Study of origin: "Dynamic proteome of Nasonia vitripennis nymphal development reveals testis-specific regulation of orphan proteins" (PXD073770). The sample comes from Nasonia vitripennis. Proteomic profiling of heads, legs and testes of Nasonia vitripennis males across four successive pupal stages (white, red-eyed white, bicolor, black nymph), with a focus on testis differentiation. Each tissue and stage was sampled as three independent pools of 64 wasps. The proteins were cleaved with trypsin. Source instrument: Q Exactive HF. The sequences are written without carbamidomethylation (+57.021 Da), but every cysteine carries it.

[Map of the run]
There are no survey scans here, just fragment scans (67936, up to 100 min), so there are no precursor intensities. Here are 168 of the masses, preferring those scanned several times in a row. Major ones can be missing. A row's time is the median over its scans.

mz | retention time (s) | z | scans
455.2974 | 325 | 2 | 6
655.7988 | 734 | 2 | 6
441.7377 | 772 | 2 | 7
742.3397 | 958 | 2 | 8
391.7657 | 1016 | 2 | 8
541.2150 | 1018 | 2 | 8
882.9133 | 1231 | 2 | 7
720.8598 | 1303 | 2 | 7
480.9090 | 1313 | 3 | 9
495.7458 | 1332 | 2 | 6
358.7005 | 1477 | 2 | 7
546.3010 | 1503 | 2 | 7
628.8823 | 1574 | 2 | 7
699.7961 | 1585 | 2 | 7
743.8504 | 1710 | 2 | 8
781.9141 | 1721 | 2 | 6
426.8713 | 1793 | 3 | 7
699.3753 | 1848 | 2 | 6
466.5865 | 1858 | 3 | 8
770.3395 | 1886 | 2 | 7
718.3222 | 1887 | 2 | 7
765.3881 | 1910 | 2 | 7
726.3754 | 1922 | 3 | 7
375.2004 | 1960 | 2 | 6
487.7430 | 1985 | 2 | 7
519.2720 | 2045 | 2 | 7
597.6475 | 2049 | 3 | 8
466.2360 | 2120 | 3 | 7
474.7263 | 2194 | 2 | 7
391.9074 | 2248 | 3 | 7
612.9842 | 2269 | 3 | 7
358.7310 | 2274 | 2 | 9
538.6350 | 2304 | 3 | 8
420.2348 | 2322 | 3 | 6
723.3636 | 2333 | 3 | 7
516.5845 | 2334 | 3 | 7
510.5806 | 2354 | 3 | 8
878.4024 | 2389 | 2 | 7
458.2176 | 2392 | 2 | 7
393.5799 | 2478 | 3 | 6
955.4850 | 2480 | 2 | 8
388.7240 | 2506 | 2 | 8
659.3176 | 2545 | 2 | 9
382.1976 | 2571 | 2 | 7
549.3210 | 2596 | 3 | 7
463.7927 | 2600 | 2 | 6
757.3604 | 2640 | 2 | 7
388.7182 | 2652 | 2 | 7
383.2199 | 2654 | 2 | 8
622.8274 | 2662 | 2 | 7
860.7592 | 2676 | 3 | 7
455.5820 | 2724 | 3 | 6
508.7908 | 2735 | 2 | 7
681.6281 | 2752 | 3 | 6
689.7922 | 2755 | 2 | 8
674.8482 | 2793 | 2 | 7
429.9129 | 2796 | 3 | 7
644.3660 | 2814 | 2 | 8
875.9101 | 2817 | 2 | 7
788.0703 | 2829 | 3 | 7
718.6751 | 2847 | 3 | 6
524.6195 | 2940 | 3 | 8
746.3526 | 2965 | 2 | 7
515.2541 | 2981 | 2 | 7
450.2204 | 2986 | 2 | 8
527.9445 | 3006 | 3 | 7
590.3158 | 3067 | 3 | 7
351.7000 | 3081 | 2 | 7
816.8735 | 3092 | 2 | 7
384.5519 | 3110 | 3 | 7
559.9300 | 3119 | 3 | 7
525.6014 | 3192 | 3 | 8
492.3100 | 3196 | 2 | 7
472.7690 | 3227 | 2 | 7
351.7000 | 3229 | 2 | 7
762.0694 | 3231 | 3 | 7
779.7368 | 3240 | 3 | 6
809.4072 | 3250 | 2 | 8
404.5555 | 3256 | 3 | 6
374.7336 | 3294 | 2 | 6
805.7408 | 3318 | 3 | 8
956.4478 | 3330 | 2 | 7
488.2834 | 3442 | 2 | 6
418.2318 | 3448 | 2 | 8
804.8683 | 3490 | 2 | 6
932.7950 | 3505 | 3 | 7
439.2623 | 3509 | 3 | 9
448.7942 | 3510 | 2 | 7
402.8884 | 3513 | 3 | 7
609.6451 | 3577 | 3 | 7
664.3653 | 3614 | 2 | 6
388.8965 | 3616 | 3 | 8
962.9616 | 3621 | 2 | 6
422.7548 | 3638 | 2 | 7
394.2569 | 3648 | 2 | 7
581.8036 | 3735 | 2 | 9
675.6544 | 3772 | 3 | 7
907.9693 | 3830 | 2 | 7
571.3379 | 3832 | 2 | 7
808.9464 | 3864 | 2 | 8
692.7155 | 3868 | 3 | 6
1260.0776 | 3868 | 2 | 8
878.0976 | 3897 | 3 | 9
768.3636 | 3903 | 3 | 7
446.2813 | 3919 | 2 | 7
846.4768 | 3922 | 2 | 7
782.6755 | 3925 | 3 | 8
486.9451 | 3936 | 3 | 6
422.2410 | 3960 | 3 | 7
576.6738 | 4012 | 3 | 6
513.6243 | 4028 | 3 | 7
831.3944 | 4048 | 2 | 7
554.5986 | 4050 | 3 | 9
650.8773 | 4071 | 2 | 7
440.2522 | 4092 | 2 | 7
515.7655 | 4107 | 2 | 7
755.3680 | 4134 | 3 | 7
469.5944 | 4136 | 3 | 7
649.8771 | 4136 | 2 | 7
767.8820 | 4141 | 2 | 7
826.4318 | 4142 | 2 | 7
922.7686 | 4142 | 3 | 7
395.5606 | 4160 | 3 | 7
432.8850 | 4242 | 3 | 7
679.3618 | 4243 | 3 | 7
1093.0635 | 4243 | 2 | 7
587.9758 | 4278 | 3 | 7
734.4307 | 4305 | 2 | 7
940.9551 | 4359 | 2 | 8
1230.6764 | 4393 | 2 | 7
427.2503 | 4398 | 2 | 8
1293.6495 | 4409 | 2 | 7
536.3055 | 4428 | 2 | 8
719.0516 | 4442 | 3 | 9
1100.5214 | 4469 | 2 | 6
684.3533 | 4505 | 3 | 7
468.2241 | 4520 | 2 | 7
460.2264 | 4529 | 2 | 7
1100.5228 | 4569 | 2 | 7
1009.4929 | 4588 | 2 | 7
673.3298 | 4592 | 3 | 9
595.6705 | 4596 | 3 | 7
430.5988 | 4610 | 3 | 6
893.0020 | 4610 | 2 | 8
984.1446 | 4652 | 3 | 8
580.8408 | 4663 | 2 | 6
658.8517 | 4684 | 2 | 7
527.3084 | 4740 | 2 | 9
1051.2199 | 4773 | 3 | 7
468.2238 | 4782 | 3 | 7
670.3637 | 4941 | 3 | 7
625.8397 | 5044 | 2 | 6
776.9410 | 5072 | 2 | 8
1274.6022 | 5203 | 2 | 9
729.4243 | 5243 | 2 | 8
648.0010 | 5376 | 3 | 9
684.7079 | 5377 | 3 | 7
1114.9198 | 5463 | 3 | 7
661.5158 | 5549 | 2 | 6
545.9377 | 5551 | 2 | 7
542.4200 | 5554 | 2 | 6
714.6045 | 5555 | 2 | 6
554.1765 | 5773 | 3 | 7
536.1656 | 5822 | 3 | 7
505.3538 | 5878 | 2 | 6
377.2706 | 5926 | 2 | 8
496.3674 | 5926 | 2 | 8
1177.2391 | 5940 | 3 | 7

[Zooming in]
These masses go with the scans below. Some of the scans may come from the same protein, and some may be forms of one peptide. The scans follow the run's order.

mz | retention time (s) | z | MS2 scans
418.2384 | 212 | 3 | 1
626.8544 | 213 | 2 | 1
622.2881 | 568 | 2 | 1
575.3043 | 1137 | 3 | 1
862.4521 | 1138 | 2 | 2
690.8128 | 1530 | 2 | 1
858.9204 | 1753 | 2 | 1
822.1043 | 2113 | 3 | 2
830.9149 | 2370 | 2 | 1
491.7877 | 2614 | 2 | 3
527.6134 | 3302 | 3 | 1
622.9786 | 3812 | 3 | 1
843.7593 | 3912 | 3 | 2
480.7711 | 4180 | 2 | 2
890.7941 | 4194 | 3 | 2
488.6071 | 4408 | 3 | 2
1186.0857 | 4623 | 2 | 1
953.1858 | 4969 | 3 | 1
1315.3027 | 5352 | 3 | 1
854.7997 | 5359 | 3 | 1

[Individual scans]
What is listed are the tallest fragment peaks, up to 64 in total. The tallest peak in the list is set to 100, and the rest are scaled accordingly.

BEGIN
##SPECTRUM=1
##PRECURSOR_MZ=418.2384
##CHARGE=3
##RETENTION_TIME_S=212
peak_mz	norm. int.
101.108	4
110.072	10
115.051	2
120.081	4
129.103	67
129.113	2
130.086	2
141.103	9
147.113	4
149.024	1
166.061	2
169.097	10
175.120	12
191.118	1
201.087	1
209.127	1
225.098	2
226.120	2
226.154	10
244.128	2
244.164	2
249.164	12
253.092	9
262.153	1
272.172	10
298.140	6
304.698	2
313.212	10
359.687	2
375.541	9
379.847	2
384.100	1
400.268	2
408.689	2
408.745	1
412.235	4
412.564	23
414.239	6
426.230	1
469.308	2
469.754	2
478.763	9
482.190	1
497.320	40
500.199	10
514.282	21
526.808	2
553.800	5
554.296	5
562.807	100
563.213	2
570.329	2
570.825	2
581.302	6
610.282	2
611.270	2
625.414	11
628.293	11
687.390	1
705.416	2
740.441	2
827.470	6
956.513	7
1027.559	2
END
Peptide call: KPAESDKPKPR
Match probability: 0.99
Other possibilities: none found
Protein: Lethal giant larvae homologue 2 domain-containing protein (A0A7M7H4I0)
Labelled peaks: a1+ at 101.108 | Imm-R at 129.113 | int. PA-CO at 141.103 | int. PA at 169.097 | y1+ at 175.120 | int. AE at 201.087 | b2-NH3+ at 209.127 | b2+ at 226.154 | int. DK at 244.128 | y4++ at 249.164 | y2+ at 272.172 | int. PAE at 298.140 | y5-NH3++ at 304.698 | y5++ at 313.212 | y10+++ at 375.541 | y3+ at 400.268 | parent-H2O+++ at 412.235 | parent-NH3+++ at 412.564 | y7++ at 414.239 | b4+ at 426.230 | y8-H2O++ at 469.754 | y8++ at 478.763 | y4+ at 497.320 | int. PAESD at 500.199 | y9++ at 514.282 | y10-H2O++ at 553.800 | y10-NH3++ at 554.296 | y10++ at 562.807 | b6-H2O+ at 610.282 | b6-NH3+ at 611.270 | y5+ at 625.414 | b6+ at 628.293 | y6+ at 740.441 | y7+ at 827.470 | y8+ at 956.513 | y9+ at 1027.559

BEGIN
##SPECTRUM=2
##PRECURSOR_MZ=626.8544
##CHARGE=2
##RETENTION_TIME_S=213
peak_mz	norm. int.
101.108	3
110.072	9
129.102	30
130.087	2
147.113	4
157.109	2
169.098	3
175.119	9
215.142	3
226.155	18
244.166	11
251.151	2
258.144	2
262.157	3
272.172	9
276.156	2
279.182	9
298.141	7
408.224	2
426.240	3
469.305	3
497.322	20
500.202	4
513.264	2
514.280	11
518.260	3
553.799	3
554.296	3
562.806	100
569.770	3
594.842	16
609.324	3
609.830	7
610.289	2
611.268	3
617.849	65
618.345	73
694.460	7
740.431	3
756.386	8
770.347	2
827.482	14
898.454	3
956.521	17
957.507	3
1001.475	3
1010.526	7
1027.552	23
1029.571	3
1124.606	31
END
The same neutral mass as scan 1, in a different charge state and at about the same time. Shared peaks include scan 1's y2+, y4+, y6+, y7+, y8+, y9+, y9++ and y10++.
Peptide call: KPAESDKPKPR
Match probability: 0.99
Other possibilities: none found
Protein: Lethal giant larvae homologue 2 domain-containing protein (A0A7M7H4I0)
Labelled peaks: a1+ at 101.108 | y1-H2O+ at 157.109 | int. PA at 169.098 | y1+ at 175.119 | b2+ at 226.155 | y2+ at 272.172 | b3-H2O+ at 279.182 | int. PAE at 298.141 | b4-H2O+ at 408.224 | b4+ at 426.240 | y4+ at 497.322 | int. PAESD at 500.202 | b5+ at 513.264 | y9++ at 514.280 | y10-H2O++ at 553.799 | y10-NH3++ at 554.296 | y10++ at 562.806 | b6-H2O+ at 610.289 | b6-NH3+ at 611.268 | parent-H2O++ at 617.849 | parent-NH3++ at 618.345 | y6+ at 740.431 | b7+ at 756.386 | y7+ at 827.482 | y8+ at 956.521 | y9-NH3+ at 1010.526 | y9+ at 1027.552 | y10+ at 1124.606

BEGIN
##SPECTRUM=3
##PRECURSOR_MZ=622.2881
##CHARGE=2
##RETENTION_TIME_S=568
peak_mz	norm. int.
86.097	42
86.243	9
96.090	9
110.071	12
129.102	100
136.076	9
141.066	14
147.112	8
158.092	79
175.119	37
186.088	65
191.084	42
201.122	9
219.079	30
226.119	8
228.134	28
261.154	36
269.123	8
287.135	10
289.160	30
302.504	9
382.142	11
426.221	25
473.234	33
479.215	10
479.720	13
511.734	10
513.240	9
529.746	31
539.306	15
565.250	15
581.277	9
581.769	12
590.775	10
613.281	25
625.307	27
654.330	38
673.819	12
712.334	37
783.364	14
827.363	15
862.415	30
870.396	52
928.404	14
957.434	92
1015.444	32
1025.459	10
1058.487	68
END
Peptide call: NATSSEDLHNR
Match probability: 0.99
Other possibilities: none found
Protein: Lethal giant larvae homologue 2 domain-containing protein (A0A7M7H4I0)
Labelled peaks: Imm-L/I at 86.097 | Imm-H at 110.071 | a2+ at 158.092 | y1+ at 175.119 | b2+ at 186.088 | b3-H2O+ at 269.123 | b3+ at 287.135 | y2+ at 289.160 | y3+ at 426.221 | y8++ at 479.215 | y9++ at 529.746 | y4+ at 539.306 | parent-H2O++ at 613.281 | y5+ at 654.330 | y6+ at 783.364 | y7+ at 870.396 | y8+ at 957.434 | y9+ at 1058.487
Likely also present: LNSTDSPHTDR, 2+, precursor 621.79. Ions: b2+ at 228.134 | y5+ at 625.307 | y6+ at 712.334 | y7+ at 827.363 | y9+ at 1015.444

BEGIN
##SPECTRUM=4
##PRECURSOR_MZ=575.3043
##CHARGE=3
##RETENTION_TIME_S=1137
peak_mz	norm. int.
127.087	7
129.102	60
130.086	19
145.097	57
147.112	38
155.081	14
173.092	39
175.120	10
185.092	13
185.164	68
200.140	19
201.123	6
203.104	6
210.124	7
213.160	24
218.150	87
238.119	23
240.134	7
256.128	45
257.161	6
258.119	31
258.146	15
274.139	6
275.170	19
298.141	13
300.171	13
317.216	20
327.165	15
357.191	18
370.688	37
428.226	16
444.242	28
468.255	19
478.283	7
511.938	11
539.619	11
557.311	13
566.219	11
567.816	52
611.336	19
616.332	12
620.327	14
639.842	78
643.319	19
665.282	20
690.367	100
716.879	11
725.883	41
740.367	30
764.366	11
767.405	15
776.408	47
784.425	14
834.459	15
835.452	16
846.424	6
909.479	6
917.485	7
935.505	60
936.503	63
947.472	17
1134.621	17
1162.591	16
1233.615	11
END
Peptide call: ATTATGSPPRPATAPEAK
Match probability: 0.99
Other possibilities: none found
Protein: Lethal giant larvae homologue 2 domain-containing protein (A0A7M7H4I0)
Labelled peaks: y1-H2O+ at 129.102 | y1-NH3+ at 130.086 | a2+ at 145.097 | y1+ at 147.112 | b2-H2O+ at 155.081 | b2+ at 173.092 | int. SP at 185.092 | y2-H2O+ at 200.140 | y2-NH3+ at 201.123 | int. TT at 203.104 | y2+ at 218.150 | b3-H2O+ at 256.128 | y5++ at 258.146 | b3+ at 274.139 | int. APE at 298.141 | b4-H2O+ at 327.165 | y4+ at 444.242 | y11++ at 567.816 | y12++ at 611.336 | y6+ at 616.332 | y13++ at 639.842 | y14++ at 690.367 | y15-H2O++ at 716.879 | y15++ at 725.883 | y16++ at 776.408 | y8+ at 784.425 | y11+ at 1134.621

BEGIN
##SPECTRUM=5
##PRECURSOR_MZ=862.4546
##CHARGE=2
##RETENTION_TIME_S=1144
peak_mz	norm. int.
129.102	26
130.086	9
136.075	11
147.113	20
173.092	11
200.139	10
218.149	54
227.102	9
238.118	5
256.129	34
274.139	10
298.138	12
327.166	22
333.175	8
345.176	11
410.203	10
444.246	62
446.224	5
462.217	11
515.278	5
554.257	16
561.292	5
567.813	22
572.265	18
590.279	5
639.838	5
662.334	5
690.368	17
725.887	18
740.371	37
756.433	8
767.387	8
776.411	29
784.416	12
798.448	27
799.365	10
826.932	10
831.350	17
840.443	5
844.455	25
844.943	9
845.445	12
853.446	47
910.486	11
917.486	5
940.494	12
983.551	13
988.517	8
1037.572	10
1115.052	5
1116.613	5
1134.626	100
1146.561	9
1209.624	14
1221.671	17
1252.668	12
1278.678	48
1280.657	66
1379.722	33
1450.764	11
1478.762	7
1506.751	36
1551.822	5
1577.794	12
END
Same neutral mass as scan 4, at another charge and at about the same time. The peaks in common include that scan's y4+, y8+, y11+, y11++, y13++, y14++, y15++ and y16++.
Peptide call: ATTATGSPPRPATAPEAK
Match probability: 0.99
Other possibilities: none found
Protein: Lethal giant larvae homologue 2 domain-containing protein (A0A7M7H4I0)
Labelled peaks: y1-H2O+ at 129.102 | y1-NH3+ at 130.086 | y1+ at 147.113 | b2+ at 173.092 | y2-H2O+ at 200.139 | y2+ at 218.149 | int. PE at 227.102 | b3-H2O+ at 256.129 | b3+ at 274.139 | int. APE at 298.138 | b4-H2O+ at 327.166 | b4+ at 345.176 | y4+ at 444.246 | b5+ at 446.224 | y5+ at 515.278 | y11++ at 567.813 | b7-H2O+ at 572.265 | b7+ at 590.279 | y13++ at 639.838 | y14++ at 690.368 | y15++ at 725.887 | y8-NH3+ at 767.387 | y16++ at 776.411 | y8+ at 784.416 | y17++ at 826.932 | parent-H2O++ at 853.446 | b10+ at 940.494 | y10+ at 1037.572 | y11-H2O+ at 1116.613 | y11+ at 1134.626 | b13+ at 1209.624 | y12+ at 1221.671 | a14+ at 1252.668 | y13+ at 1278.678 | b14+ at 1280.657 | y14+ at 1379.722 | y15+ at 1450.764 | a16+ at 1478.762 | b16+ at 1506.751 | y16+ at 1551.822 | b17+ at 1577.794

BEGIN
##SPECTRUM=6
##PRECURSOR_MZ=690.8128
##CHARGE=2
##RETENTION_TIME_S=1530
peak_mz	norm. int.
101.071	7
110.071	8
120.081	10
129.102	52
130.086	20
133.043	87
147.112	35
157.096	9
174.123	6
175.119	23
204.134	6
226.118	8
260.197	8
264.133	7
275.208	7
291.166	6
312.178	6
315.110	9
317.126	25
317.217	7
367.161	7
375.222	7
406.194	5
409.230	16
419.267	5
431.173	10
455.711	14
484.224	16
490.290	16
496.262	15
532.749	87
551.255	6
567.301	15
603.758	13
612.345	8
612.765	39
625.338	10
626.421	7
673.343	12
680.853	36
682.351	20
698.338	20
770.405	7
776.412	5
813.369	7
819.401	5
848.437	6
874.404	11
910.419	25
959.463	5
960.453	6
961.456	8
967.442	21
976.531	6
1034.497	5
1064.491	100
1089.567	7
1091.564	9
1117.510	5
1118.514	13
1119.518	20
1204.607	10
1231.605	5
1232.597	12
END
Peptide call: GVCPGPDMASPHR
Match probability: 0.99
Other possibilities: none found
Protein: Lethal giant larvae homologue 2 domain-containing protein (A0A7M7H4I0)
Labelled peaks: Imm-H at 110.071 | a2+ at 129.102 | Imm-C(cam) at 133.043 | b2+ at 157.096 | y1+ at 175.119 | y2+ at 312.178 | int. CPG at 315.110 | b3+ at 317.126 | int. PGPD at 367.161 | y3+ at 409.230 | y8++ at 455.711 | y9++ at 484.224 | y4+ at 496.262 | y10++ at 532.749 | y5+ at 567.301 | b12++ at 603.758 | y11++ at 612.765 | y6+ at 698.338 | y7+ at 813.369 | y8+ at 910.419 | y9+ at 967.442 | y10+ at 1064.491

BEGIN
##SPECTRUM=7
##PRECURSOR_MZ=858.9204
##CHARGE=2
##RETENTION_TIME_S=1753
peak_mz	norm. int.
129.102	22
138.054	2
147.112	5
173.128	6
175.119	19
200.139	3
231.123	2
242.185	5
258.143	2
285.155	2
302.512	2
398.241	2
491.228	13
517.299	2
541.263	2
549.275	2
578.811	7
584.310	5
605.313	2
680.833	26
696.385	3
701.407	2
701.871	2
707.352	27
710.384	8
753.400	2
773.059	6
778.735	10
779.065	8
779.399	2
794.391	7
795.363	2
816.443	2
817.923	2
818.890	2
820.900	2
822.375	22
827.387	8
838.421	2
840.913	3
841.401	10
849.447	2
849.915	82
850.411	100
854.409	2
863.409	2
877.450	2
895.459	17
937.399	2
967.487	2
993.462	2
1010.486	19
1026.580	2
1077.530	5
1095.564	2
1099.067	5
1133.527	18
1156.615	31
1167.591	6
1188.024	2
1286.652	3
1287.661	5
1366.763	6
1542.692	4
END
Peptide call: QVEARPVDDASGSMVR
Match probability: 0.99
Other possibilities: none found
Protein: Lethal giant larvae homologue 2 domain-containing protein (A0A7M7H4I0)
Labelled peaks: y1+ at 175.119 | a2+ at 200.139 | b10++ at 541.263 | y5+ at 549.275 | b5+ at 584.310 | y13++ at 680.833 | y7+ at 707.352 | y8+ at 822.375 | parent-H2O++ at 849.915 | parent-NH3++ at 850.411 | b8-H2O+ at 877.450 | b8+ at 895.459 | y9+ at 937.399 | b9-NH3+ at 993.462 | b9+ at 1010.486 | y11+ at 1133.527 | b15+ at 1542.692

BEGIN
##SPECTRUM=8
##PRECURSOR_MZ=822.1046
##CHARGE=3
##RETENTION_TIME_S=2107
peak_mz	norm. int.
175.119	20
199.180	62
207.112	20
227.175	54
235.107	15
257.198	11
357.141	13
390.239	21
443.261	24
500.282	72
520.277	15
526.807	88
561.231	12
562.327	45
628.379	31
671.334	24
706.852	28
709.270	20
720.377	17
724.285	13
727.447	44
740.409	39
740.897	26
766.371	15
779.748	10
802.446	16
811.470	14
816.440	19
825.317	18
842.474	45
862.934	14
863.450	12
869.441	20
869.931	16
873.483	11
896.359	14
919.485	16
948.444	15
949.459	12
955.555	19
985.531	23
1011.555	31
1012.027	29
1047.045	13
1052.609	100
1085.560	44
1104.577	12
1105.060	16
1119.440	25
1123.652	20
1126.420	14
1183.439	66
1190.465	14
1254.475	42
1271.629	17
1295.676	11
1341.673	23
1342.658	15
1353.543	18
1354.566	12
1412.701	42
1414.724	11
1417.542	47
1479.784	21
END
Peptide call: KKDAPSIASSPSGDAPIDVKPVER
Match probability: 0.99
Other possibilities: none found
Protein: Lethal giant larvae homologue 2 domain-containing protein (A0A7M7H4I0)
Labelled peaks: y1+ at 175.119 | b2+ at 257.198 | int. PSGD at 357.141 | b4+ at 443.261 | y4+ at 500.282 | y9++ at 526.807 | y10++ at 562.327 | y5+ at 628.379 | b14++ at 671.334 | b15++ at 706.852 | y6+ at 727.447 | b8+ at 811.470 | parent-NH3+++ at 816.440 | y7+ at 842.474 | y17++ at 862.934 | b18++ at 869.441 | y18++ at 919.485 | y8+ at 955.555 | b10+ at 985.531 | y21++ at 1047.045 | y9+ at 1052.609 | y10+ at 1123.652 | b14+ at 1341.673 | b15+ at 1412.701 | y14+ at 1479.784

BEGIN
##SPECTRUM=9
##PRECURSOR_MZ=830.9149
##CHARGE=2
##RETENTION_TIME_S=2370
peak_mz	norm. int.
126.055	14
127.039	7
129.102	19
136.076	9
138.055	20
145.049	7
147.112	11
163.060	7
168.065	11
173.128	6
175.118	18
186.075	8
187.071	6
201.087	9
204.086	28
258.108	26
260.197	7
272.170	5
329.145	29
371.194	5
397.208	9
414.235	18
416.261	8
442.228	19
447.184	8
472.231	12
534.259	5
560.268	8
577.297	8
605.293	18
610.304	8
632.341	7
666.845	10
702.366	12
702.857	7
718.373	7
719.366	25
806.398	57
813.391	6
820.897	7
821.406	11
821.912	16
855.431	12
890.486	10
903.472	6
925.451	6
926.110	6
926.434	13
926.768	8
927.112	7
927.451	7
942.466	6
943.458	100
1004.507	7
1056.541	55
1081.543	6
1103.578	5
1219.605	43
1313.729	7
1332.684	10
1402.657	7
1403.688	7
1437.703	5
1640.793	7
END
Peptide call: AGEALYLHSSSELQR
Match probability: 0.99
Other possibilities: none found
Protein: Lethal giant larvae homologue 2 domain-containing protein (A0A7M7H4I0)
Labelled peaks: Imm-Y at 136.076 | y1+ at 175.118 | int. GE at 187.071 | int. EA at 201.087 | b3+ at 258.108 | b4+ at 329.145 | int. ELQ at 371.194 | a5+ at 414.235 | y3+ at 416.261 | b5+ at 442.228 | y8++ at 472.231 | a6+ at 577.297 | b6+ at 605.293 | y10++ at 610.304 | y5+ at 632.341 | y11++ at 666.845 | y12++ at 702.366 | b7+ at 718.373 | y6+ at 719.366 | y7+ at 806.398 | parent-H2O++ at 821.912 | b8+ at 855.431 | y8-H2O+ at 925.451 | y8-NH3+ at 926.434 | b9+ at 942.466 | y8+ at 943.458 | y9+ at 1056.541 | y10+ at 1219.605 | y11+ at 1332.684

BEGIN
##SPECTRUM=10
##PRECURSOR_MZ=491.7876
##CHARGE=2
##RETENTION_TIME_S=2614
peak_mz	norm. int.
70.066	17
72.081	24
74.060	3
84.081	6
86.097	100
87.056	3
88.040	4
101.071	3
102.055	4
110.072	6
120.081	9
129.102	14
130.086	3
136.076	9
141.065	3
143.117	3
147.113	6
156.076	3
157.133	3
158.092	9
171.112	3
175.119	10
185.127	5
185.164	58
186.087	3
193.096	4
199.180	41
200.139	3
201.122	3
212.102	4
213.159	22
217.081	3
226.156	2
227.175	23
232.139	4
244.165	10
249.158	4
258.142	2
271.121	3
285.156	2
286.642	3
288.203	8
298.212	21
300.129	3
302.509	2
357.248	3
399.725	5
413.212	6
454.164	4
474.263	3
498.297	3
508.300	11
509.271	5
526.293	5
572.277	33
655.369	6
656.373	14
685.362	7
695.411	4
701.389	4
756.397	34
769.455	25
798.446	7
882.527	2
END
Peptide call: IIALPNEGR
Match probability: 0.98
Other possibilities: none found
Protein: Lethal giant larvae homologue 2 domain-containing protein (A0A7M7H4I0)
Labelled peaks: Imm-P at 70.066 | Imm-L/I at 86.097 | Imm-N at 87.056 | Imm-E at 102.055 | int. IA-CO at 157.133 | y1-NH3+ at 158.092 | y1+ at 175.119 | int. IA at 185.127 | a2+ at 199.180 | int. PN at 212.102 | b2+ at 227.175 | y2+ at 232.139 | y5++ at 286.642 | b3+ at 298.212 | y5+ at 572.277 | y6+ at 685.362 | y7+ at 756.397

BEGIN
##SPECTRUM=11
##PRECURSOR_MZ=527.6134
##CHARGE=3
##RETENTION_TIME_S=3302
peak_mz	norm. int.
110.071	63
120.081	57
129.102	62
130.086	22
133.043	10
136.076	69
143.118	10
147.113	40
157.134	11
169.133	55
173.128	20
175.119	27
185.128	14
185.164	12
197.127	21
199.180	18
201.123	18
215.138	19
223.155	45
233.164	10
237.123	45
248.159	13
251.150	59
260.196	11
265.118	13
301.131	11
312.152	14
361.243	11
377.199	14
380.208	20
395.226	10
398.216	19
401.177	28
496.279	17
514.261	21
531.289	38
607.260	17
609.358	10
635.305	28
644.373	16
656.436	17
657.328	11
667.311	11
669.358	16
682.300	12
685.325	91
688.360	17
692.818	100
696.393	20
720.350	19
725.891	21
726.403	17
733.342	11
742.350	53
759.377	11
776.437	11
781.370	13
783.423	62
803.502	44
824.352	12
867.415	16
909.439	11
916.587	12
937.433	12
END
Peptide call: REDINGISSLTFTK
Match probability: 0.99
Other possibilities: none found
Protein: Lethal giant larvae homologue 2 domain-containing protein (A0A7M7H4I0)
Labelled peaks: Imm-F at 120.081 | y1-H2O+ at 129.102 | y1-NH3+ at 130.086 | y1+ at 147.113 | y2+ at 248.159 | y3+ at 395.226 | b3+ at 401.177 | y4+ at 496.279 | b4+ at 514.261 | y5+ at 609.358 | a6+ at 657.328 | b6-H2O+ at 667.311 | b6+ at 685.325 | y6+ at 696.393 | y7+ at 783.423
Likely also present: RCLYACLLTASPR, 3+, precursor 527.61. Ions: y1+ at 175.119 | y5+ at 531.289 | y6+ at 644.373 | b6+ at 824.352 | b7+ at 937.433

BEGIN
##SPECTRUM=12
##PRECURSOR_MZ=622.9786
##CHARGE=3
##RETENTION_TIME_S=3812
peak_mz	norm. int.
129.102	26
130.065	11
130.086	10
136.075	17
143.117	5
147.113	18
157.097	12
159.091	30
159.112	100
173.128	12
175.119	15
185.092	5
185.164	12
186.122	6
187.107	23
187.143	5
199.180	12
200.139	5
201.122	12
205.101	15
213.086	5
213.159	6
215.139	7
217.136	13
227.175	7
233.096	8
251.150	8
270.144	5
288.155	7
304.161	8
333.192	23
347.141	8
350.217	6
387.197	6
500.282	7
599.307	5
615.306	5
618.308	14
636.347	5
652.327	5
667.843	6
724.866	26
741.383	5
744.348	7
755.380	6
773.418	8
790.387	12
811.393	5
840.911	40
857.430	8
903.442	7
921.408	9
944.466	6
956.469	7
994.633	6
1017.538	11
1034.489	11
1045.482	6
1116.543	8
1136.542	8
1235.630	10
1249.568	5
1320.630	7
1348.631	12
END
Peptide call: SVTMNVVNDRDGFVWK
Match probability: 0.99
Other possibilities: none found
Protein: Lethal giant larvae homologue 2 domain-containing protein (A0A7M7H4I0)
Labelled peaks: y1-H2O+ at 129.102 | y1-NH3+ at 130.086 | y1+ at 147.113 | Imm-W at 159.091 | a2+ at 159.112 | int. VT-CO at 173.128 | b2+ at 187.107 | int. VT at 201.122 | int. TM-CO at 205.101 | int. TM at 233.096 | b3-H2O+ at 270.144 | b3+ at 288.155 | y2+ at 333.192 | y10++ at 618.308 | y5+ at 636.347 | y11++ at 667.843 | y12++ at 724.866 | y13++ at 790.387 | y14++ at 840.911 | b10+ at 1116.543 | y9+ at 1136.542

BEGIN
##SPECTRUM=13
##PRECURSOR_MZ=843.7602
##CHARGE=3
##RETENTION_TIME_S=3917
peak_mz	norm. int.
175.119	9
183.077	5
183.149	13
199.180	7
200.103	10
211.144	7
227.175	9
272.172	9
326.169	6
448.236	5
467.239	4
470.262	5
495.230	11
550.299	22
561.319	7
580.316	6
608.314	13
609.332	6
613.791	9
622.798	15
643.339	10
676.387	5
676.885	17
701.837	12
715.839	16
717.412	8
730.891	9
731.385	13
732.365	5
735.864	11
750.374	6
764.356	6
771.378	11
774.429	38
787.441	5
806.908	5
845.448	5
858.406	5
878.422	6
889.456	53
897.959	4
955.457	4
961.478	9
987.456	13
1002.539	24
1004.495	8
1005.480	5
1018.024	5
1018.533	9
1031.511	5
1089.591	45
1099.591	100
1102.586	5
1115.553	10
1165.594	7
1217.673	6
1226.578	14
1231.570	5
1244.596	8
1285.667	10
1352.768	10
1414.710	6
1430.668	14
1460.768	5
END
Peptide call: AQTGHLYSEKEWPIDGGVLLCR
Match probability: 0.99
Other possibilities: none found
Protein: Lethal giant larvae homologue 2 domain-containing protein (A0A7M7H4I0)
Labelled peaks: y1+ at 175.119 | b2-NH3+ at 183.077 | int. PI-CO at 183.149 | int. LL-CO at 199.180 | b2+ at 200.103 | int. PI at 211.144 | int. LL at 227.175 | int. PID at 326.169 | y3+ at 448.236 | a5+ at 467.239 | b5+ at 495.230 | y10++ at 550.299 | y4+ at 561.319 | a6+ at 580.316 | b6+ at 608.314 | b11-H2O++ at 613.791 | b11++ at 622.798 | y11++ at 643.339 | b12++ at 715.839 | y6+ at 717.412 | b13++ at 764.356 | b7+ at 771.378 | y7+ at 774.429 | b8+ at 858.406 | b15++ at 878.422 | y8+ at 889.456 | y16++ at 961.478 | b9+ at 987.456 | y9+ at 1002.539 | y17++ at 1018.024 | y17++ M+1 at 1018.533 | y10+ at 1099.591 | b10+ at 1115.553 | y20++ at 1165.594 | b11-H2O+ at 1226.578 | b11+ at 1244.596 | y11+ at 1285.667 | y12+ at 1414.710 | b12+ at 1430.668

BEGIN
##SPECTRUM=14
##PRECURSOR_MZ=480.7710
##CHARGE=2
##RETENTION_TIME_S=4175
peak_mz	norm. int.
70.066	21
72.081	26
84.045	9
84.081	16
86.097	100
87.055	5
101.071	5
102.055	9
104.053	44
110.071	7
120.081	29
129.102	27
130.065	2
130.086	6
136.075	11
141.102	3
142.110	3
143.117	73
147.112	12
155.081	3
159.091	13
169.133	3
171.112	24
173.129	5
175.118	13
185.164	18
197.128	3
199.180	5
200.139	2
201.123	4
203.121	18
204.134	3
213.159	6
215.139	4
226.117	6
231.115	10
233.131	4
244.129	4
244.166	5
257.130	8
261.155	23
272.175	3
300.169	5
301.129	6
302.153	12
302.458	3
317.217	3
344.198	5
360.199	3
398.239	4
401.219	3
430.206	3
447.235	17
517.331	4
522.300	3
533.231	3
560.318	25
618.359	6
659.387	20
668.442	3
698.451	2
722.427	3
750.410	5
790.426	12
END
Peptide call: GLMVLWNK
Match probability: 0.99
Other possibilities: none found
Protein: Lethal giant larvae homologue 2 domain-containing protein (A0A7M7H4I0)
Labelled peaks: Imm-V at 72.081 | Imm-K-NH3 at 84.081 | Imm-L/I at 86.097 | Imm-N at 87.055 | Imm-M at 104.053 | y1-H2O+ at 129.102 | y1-NH3+ at 130.086 | a2+ at 143.117 | y1+ at 147.112 | Imm-W at 159.091 | b2+ at 171.112 | int. VL-CO at 185.164 | int. MV-CO at 203.121 | int. VL at 213.159 | int. MV at 231.115 | y2-NH3+ at 244.129 | y2+ at 261.155 | int. LW-CO at 272.175 | int. LW at 300.169 | int. WN at 301.129 | b3+ at 302.153 | int. LMV at 344.198 | b4+ at 401.219 | y3-NH3+ at 430.206 | y3+ at 447.235 | y4+ at 560.318 | y5+ at 659.387 | y6+ at 790.426

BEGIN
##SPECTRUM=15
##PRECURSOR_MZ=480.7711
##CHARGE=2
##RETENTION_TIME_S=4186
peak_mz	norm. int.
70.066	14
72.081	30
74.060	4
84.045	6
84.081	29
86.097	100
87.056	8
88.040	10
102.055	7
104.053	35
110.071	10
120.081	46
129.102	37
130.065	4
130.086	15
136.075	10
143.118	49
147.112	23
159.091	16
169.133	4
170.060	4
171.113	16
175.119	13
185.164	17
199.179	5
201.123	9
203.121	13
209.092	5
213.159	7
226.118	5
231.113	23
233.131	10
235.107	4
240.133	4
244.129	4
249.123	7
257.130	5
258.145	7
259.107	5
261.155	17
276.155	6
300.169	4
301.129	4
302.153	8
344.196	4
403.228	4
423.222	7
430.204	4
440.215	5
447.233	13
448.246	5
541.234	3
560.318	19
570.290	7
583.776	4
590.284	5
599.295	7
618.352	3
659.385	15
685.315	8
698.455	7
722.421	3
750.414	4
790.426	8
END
Same precursor as scan 14 and at about the same time. The peaks in common include that scan's b2+, b3+, y1+, y2+, y3+, y4+, y5+ and y6+.
Peptide call: GLMVLWNK
Match probability: 0.99
Other possibilities: none found
Protein: Lethal giant larvae homologue 2 domain-containing protein (A0A7M7H4I0)
Labelled peaks: Imm-V at 72.081 | Imm-K-NH3 at 84.081 | Imm-L/I at 86.097 | Imm-N at 87.056 | Imm-M at 104.053 | y1-H2O+ at 129.102 | y1-NH3+ at 130.086 | a2+ at 143.118 | y1+ at 147.112 | Imm-W at 159.091 | b2+ at 171.113 | int. VL-CO at 185.164 | int. VL at 213.159 | y2-NH3+ at 244.129 | y2+ at 261.155 | int. LW at 300.169 | int. WN at 301.129 | b3+ at 302.153 | int. LMV at 344.196 | y3-NH3+ at 430.204 | y3+ at 447.233 | y4+ at 560.318 | y5+ at 659.385 | y6+ at 790.426

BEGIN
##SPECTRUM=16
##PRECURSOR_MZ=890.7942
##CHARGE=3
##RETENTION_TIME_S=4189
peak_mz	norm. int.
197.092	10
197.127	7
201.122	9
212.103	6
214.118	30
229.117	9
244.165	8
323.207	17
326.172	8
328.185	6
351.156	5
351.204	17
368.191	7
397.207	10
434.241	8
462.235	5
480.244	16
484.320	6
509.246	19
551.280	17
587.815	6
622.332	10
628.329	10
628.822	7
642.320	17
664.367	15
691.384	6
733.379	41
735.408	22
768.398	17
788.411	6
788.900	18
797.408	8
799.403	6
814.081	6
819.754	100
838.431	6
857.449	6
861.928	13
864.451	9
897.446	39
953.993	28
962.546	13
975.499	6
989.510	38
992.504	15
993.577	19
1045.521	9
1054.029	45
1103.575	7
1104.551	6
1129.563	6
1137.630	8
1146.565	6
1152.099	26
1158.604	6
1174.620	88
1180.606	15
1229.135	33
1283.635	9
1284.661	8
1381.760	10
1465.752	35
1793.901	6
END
Peptide call: VNPGPVEAIAEQPGHPDNILIGYNR
Match probability: 0.99
Other possibilities: none found
Protein: Lethal giant larvae homologue 2 domain-containing protein (A0A7M7H4I0)
Labelled peaks: b2-NH3+ at 197.092 | int. PV at 197.127 | int. VE-CO at 201.122 | int. NP at 212.103 | b2+ at 214.118 | int. VE at 229.117 | int. PVE at 326.172 | int. PGPV at 351.204 | b4+ at 368.191 | int. PVEA at 397.207 | int. PGPVE at 480.244 | y4+ at 509.246 | int. PGPVEA at 551.280 | y10++ at 587.815 | y5+ at 622.332 | y13++ at 733.379 | y6+ at 735.408 | b16-H2O++ at 788.411 | b16-NH3++ at 788.900 | b16++ at 797.408 | y23+++ at 819.754 | y15++ at 861.928 | y16++ at 897.446 | y17++ at 953.993 | y8+ at 962.546 | y18++ at 989.510 | y19-NH3++ at 1045.521 | y19++ at 1054.029 | y20++ at 1103.575 | y21++ at 1152.099 | y10+ at 1174.620 | y22++ at 1180.606 | y23++ at 1229.135 | b13-H2O+ at 1284.661 | y13+ at 1465.752 | y16+ at 1793.901

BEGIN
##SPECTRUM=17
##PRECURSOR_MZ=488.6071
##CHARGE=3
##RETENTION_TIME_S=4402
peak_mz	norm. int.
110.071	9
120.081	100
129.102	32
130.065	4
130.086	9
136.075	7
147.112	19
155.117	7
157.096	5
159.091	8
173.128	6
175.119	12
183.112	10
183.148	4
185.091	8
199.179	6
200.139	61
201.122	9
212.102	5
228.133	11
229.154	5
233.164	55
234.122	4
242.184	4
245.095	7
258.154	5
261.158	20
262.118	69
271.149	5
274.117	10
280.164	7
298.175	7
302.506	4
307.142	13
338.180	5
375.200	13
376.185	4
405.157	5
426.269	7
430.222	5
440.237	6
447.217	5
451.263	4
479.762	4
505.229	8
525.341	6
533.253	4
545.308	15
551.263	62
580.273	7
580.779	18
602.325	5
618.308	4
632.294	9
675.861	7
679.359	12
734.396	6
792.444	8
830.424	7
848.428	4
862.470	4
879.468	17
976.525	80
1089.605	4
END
Peptide call: IFNLPSLKPFCK
Match probability: 0.99
Other possibilities: none found
Protein: Lethal giant larvae homologue 2 domain-containing protein (A0A7M7H4I0)
Labelled peaks: Imm-F at 120.081 | y1-H2O+ at 129.102 | y1-NH3+ at 130.086 | y1+ at 147.112 | int. PS-CO at 157.096 | int. SL-CO at 173.128 | int. SL-H2O at 183.112 | int. PS at 185.091 | int. NL-CO at 200.139 | int. SL at 201.122 | int. NL at 228.133 | a2+ at 233.164 | int. FN-CO at 234.122 | int. LK at 242.184 | b2+ at 261.158 | int. FN at 262.118 | int. LPS-H2O at 280.164 | int. LPS at 298.175 | y2+ at 307.142 | b3+ at 375.200 | int. PFC at 405.157 | int. PSLK at 426.269 | y7++ at 440.237 | y8-H2O++ at 479.762 | y4-H2O+ at 533.253 | y9++ at 545.308 | y4+ at 551.263 | y10++ at 602.325 | y11++ at 675.861 | y5+ at 679.359 | y6+ at 792.444 | y7+ at 879.468 | y8+ at 976.525 | y9+ at 1089.605

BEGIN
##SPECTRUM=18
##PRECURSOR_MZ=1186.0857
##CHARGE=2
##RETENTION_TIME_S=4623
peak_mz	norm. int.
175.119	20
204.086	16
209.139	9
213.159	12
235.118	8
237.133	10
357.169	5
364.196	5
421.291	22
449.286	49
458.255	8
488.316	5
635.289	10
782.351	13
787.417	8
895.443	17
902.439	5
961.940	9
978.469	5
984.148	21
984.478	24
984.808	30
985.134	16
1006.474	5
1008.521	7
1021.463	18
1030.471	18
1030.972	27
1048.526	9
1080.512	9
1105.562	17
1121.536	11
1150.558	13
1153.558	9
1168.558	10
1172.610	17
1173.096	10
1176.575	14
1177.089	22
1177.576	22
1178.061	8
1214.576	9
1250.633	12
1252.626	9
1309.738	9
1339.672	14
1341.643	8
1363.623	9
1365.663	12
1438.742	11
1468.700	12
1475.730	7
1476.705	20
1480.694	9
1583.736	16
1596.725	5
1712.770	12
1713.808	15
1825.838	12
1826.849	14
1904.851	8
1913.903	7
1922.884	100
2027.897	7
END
Peptide call: IVVHPTEDDDELILFSGGMQR
Match probability: 0.99
Other possibilities: none found
Protein: Lethal giant larvae homologue 2 domain-containing protein (A0A7M7H4I0)
Labelled peaks: y1+ at 175.119 | int. VH-CO at 209.139 | b2+ at 213.159 | int. HP at 235.118 | int. VH at 237.133 | a4+ at 421.291 | b4+ at 449.286 | y6+ at 635.289 | y7+ at 782.351 | y8+ at 895.443 | y17++ at 961.940 | b9+ at 1006.474 | y9+ at 1008.521 | y18-H2O++ at 1021.463 | y18++ at 1030.471 | y18++ M+1 at 1030.972 | parent-H2O++ at 1177.089 | parent-NH3++ at 1177.576 | y11+ at 1250.633 | b12+ at 1363.623 | y12+ at 1365.663 | b13+ at 1476.705 | y13+ at 1480.694 | y16+ at 1825.838 | y16+ M+1 at 1826.849 | y17-H2O+ at 1904.851 | y17+ at 1922.884

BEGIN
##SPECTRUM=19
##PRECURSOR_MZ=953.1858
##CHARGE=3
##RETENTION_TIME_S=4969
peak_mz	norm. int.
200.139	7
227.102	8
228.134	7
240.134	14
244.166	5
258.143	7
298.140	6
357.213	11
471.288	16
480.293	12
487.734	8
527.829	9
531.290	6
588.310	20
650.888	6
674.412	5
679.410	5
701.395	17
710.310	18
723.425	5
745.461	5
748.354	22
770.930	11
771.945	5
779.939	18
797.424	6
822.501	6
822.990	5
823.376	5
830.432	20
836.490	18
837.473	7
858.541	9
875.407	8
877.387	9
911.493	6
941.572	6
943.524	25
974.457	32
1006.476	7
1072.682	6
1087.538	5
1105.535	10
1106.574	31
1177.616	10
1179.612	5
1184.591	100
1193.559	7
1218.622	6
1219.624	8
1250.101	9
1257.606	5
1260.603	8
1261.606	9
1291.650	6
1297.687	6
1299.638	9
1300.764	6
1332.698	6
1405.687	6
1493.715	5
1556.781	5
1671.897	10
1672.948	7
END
Peptide call: HRAPVIAITILDGSNIPLPEPFEAER with an M+2 precursor
Match probability: 0.90
Other possibilities: none found
Protein: Lethal giant larvae homologue 2 domain-containing protein (A0A7M7H4I0)
Labelled peaks: int. NI-CO at 200.139 | int. PE at 227.102 | int. NI at 228.134 | b9-H2O++ at 471.288 | b9++ at 480.293 | y8++ at 487.734 | b10-H2O++ at 527.829 | b12++ at 650.888 | b6+ at 674.412 | b13++ at 679.410 | b7+ at 745.461 | y6+ at 748.354 | b15-H2O++ at 770.930 | b15++ at 779.939 | b16++ at 836.490 | b8+ at 858.541 | b9-H2O+ at 941.572 | y8+ at 974.457 | b10+ at 1072.682 | y9+ at 1087.538 | y10+ at 1184.591 | y11+ at 1297.687 | b12+ at 1300.764 | b25-NH3++ at 1332.698

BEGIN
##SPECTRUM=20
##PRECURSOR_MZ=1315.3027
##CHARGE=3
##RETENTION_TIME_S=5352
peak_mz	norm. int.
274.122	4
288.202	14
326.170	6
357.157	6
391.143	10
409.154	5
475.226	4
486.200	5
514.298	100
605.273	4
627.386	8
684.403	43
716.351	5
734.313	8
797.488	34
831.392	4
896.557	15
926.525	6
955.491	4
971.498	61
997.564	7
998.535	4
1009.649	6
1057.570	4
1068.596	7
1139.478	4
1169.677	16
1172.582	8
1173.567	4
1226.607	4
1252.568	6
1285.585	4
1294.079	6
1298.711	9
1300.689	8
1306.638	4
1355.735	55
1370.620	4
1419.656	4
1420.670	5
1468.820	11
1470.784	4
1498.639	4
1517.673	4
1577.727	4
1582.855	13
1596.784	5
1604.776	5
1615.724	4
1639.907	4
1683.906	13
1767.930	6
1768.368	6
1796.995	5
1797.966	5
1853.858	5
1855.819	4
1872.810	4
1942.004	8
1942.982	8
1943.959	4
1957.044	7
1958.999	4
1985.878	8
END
Peptide call: FTCPVEPSGQHEETCLLCLTNLGECLVLGIPELR with an M+2 precursor
Match probability: 0.99
Other possibilities: none found
Protein: Lethal giant larvae homologue 2 domain-containing protein (A0A7M7H4I0)
Labelled peaks: int. CL at 274.122 | y2+ at 288.202 | int. PVE at 326.170 | int. CPV at 357.157 | b3-H2O+ at 391.143 | b3+ at 409.154 | int. CPVE at 486.200 | y4+ at 514.298 | b5+ at 605.273 | y5+ at 627.386 | y6+ at 684.403 | b6+ at 734.313 | y7+ at 797.488 | y8+ at 896.557 | y9+ at 1009.649 | y10+ at 1169.677 | b22-NH3++ at 1285.585 | b22++ at 1294.079 | y11+ at 1298.711 | y12+ at 1355.735 | y13+ at 1468.820 | b13+ at 1498.639 | y14+ at 1582.855 | y28++ at 1604.776 | y15+ at 1683.906 | y16+ at 1796.995 | b16+ at 1872.810 | y17+ at 1957.044 | b17+ at 1985.878

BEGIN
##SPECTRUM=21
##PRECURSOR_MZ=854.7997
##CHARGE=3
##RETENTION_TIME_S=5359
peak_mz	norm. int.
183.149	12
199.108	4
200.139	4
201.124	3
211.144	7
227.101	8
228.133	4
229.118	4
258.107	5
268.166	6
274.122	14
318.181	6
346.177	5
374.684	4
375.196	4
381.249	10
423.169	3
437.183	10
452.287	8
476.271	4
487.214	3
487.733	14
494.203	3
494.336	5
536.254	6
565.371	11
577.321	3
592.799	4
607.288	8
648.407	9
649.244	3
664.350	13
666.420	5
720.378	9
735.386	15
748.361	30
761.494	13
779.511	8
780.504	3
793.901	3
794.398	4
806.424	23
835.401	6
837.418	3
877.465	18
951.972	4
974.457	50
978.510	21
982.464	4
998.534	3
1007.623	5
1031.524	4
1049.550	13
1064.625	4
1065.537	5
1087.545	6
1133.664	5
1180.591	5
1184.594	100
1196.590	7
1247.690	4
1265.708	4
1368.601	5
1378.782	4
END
Peptide call: APVIAITILDGSNIPLPEPFEAER
Match probability: 0.99
Other possibilities: none found
Protein: Lethal giant larvae homologue 2 domain-containing protein (A0A7M7H4I0)
Labelled peaks: int. IP-CO at 183.149 | int. PE-CO at 199.108 | int. NI-CO at 200.139 | int. LD-CO at 201.124 | int. IP at 211.144 | int. PE at 227.101 | int. NI at 228.133 | int. LD at 229.118 | b3+ at 268.166 | y6++ at 374.684 | y3+ at 375.196 | b4+ at 381.249 | b5+ at 452.287 | y4-NH3+ at 487.214 | y8++ at 487.733 | int. PVIAI at 494.336 | b6+ at 565.371 | y10++ at 592.799 | b7-H2O+ at 648.407 | b7+ at 666.420 | y6+ at 748.361 | b8-H2O+ at 761.494 | b8+ at 779.511 | y8+ at 974.457 | b10+ at 1007.623 | b11+ at 1064.625 | y9+ at 1087.545 | b12-H2O+ at 1133.664 | y10+ at 1184.594 | b13-H2O+ at 1247.690 | b13+ at 1265.708 | b14+ at 1378.782
Likely also present: LCYVALDFEQEM(+15.99)ATAAASTSLEK, 3+, precursor 855.40. Ions: b2+ at 274.122 | b3+ at 437.183 | y4+ at 476.271 | b4+ at 536.254 | y5+ at 577.321 | b5+ at 607.288 | y6+ at 664.350 | b6+ at 720.378 | y7+ at 735.386 | y8+ at 806.424 | b7+ at 835.401 | y9+ at 877.465 | y10+ at 978.510 | b8+ at 982.464 | y11+ at 1049.550 | y12+ at 1196.590

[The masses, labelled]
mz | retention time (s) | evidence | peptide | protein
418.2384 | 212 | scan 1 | KPAESDKPKPR | Lethal giant larvae homologue 2 domain-containing protein (A0A7M7H4I0)
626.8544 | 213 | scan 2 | KPAESDKPKPR | Lethal giant larvae homologue 2 domain-containing protein (A0A7M7H4I0)
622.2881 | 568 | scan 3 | NATSSEDLHNR | Lethal giant larvae homologue 2 domain-containing protein (A0A7M7H4I0)
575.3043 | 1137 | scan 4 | ATTATGSPPRPATAPEAK | Lethal giant larvae homologue 2 domain-containing protein (A0A7M7H4I0)
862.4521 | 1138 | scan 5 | ATTATGSPPRPATAPEAK | Lethal giant larvae homologue 2 domain-containing protein (A0A7M7H4I0)
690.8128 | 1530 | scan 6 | GVCPGPDMASPHR | Lethal giant larvae homologue 2 domain-containing protein (A0A7M7H4I0)
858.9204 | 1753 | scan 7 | QVEARPVDDASGSMVR | Lethal giant larvae homologue 2 domain-containing protein (A0A7M7H4I0)
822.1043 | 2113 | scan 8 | KKDAPSIASSPSGDAPIDVKPVER | Lethal giant larvae homologue 2 domain-containing protein (A0A7M7H4I0)
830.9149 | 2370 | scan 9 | AGEALYLHSSSELQR | Lethal giant larvae homologue 2 domain-containing protein (A0A7M7H4I0)
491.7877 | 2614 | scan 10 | IIALPNEGR | Lethal giant larvae homologue 2 domain-containing protein (A0A7M7H4I0)
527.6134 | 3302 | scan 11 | REDINGISSLTFTK | Lethal giant larvae homologue 2 domain-containing protein (A0A7M7H4I0)
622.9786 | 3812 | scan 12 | SVTMNVVNDRDGFVWK | Lethal giant larvae homologue 2 domain-containing protein (A0A7M7H4I0)
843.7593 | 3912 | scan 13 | AQTGHLYSEKEWPIDGGVLLCR | Lethal giant larvae homologue 2 domain-containing protein (A0A7M7H4I0)
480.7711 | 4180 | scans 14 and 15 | GLMVLWNK | Lethal giant larvae homologue 2 domain-containing protein (A0A7M7H4I0)
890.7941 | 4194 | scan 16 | VNPGPVEAIAEQPGHPDNILIGYNR | Lethal giant larvae homologue 2 domain-containing protein (A0A7M7H4I0)
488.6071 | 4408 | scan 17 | IFNLPSLKPFCK | Lethal giant larvae homologue 2 domain-containing protein (A0A7M7H4I0)
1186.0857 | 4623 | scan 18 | IVVHPTEDDDELILFSGGMQR | Lethal giant larvae homologue 2 domain-containing protein (A0A7M7H4I0)
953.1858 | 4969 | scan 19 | HRAPVIAITILDGSNIPLPEPFEAER with an M+2 precursor | Lethal giant larvae homologue 2 domain-containing protein (A0A7M7H4I0)
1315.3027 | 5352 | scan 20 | FTCPVEPSGQHEETCLLCLTNLGECLVLGIPELR with an M+2 precursor | Lethal giant larvae homologue 2 domain-containing protein (A0A7M7H4I0)
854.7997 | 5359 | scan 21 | APVIAITILDGSNIPLPEPFEAER | Lethal giant larvae homologue 2 domain-containing protein (A0A7M7H4I0)

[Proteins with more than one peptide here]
- Scans 1, 2, 3, 4, 5, 6, 7, 8, 9, 10, 11, 12, 13, 14, 15, 16, 17, 18, 19, 20 and 21: 18 peptides of Lethal giant larvae homologue 2 domain-containing protein (A0A7M7H4I0). These scans cover residues 85-93, 179-211, 283-303, 422-454, 564-579, 687-744, 802-840, 851-862, 881-914, 924-952 and 1082-1092 of its 1212 residues.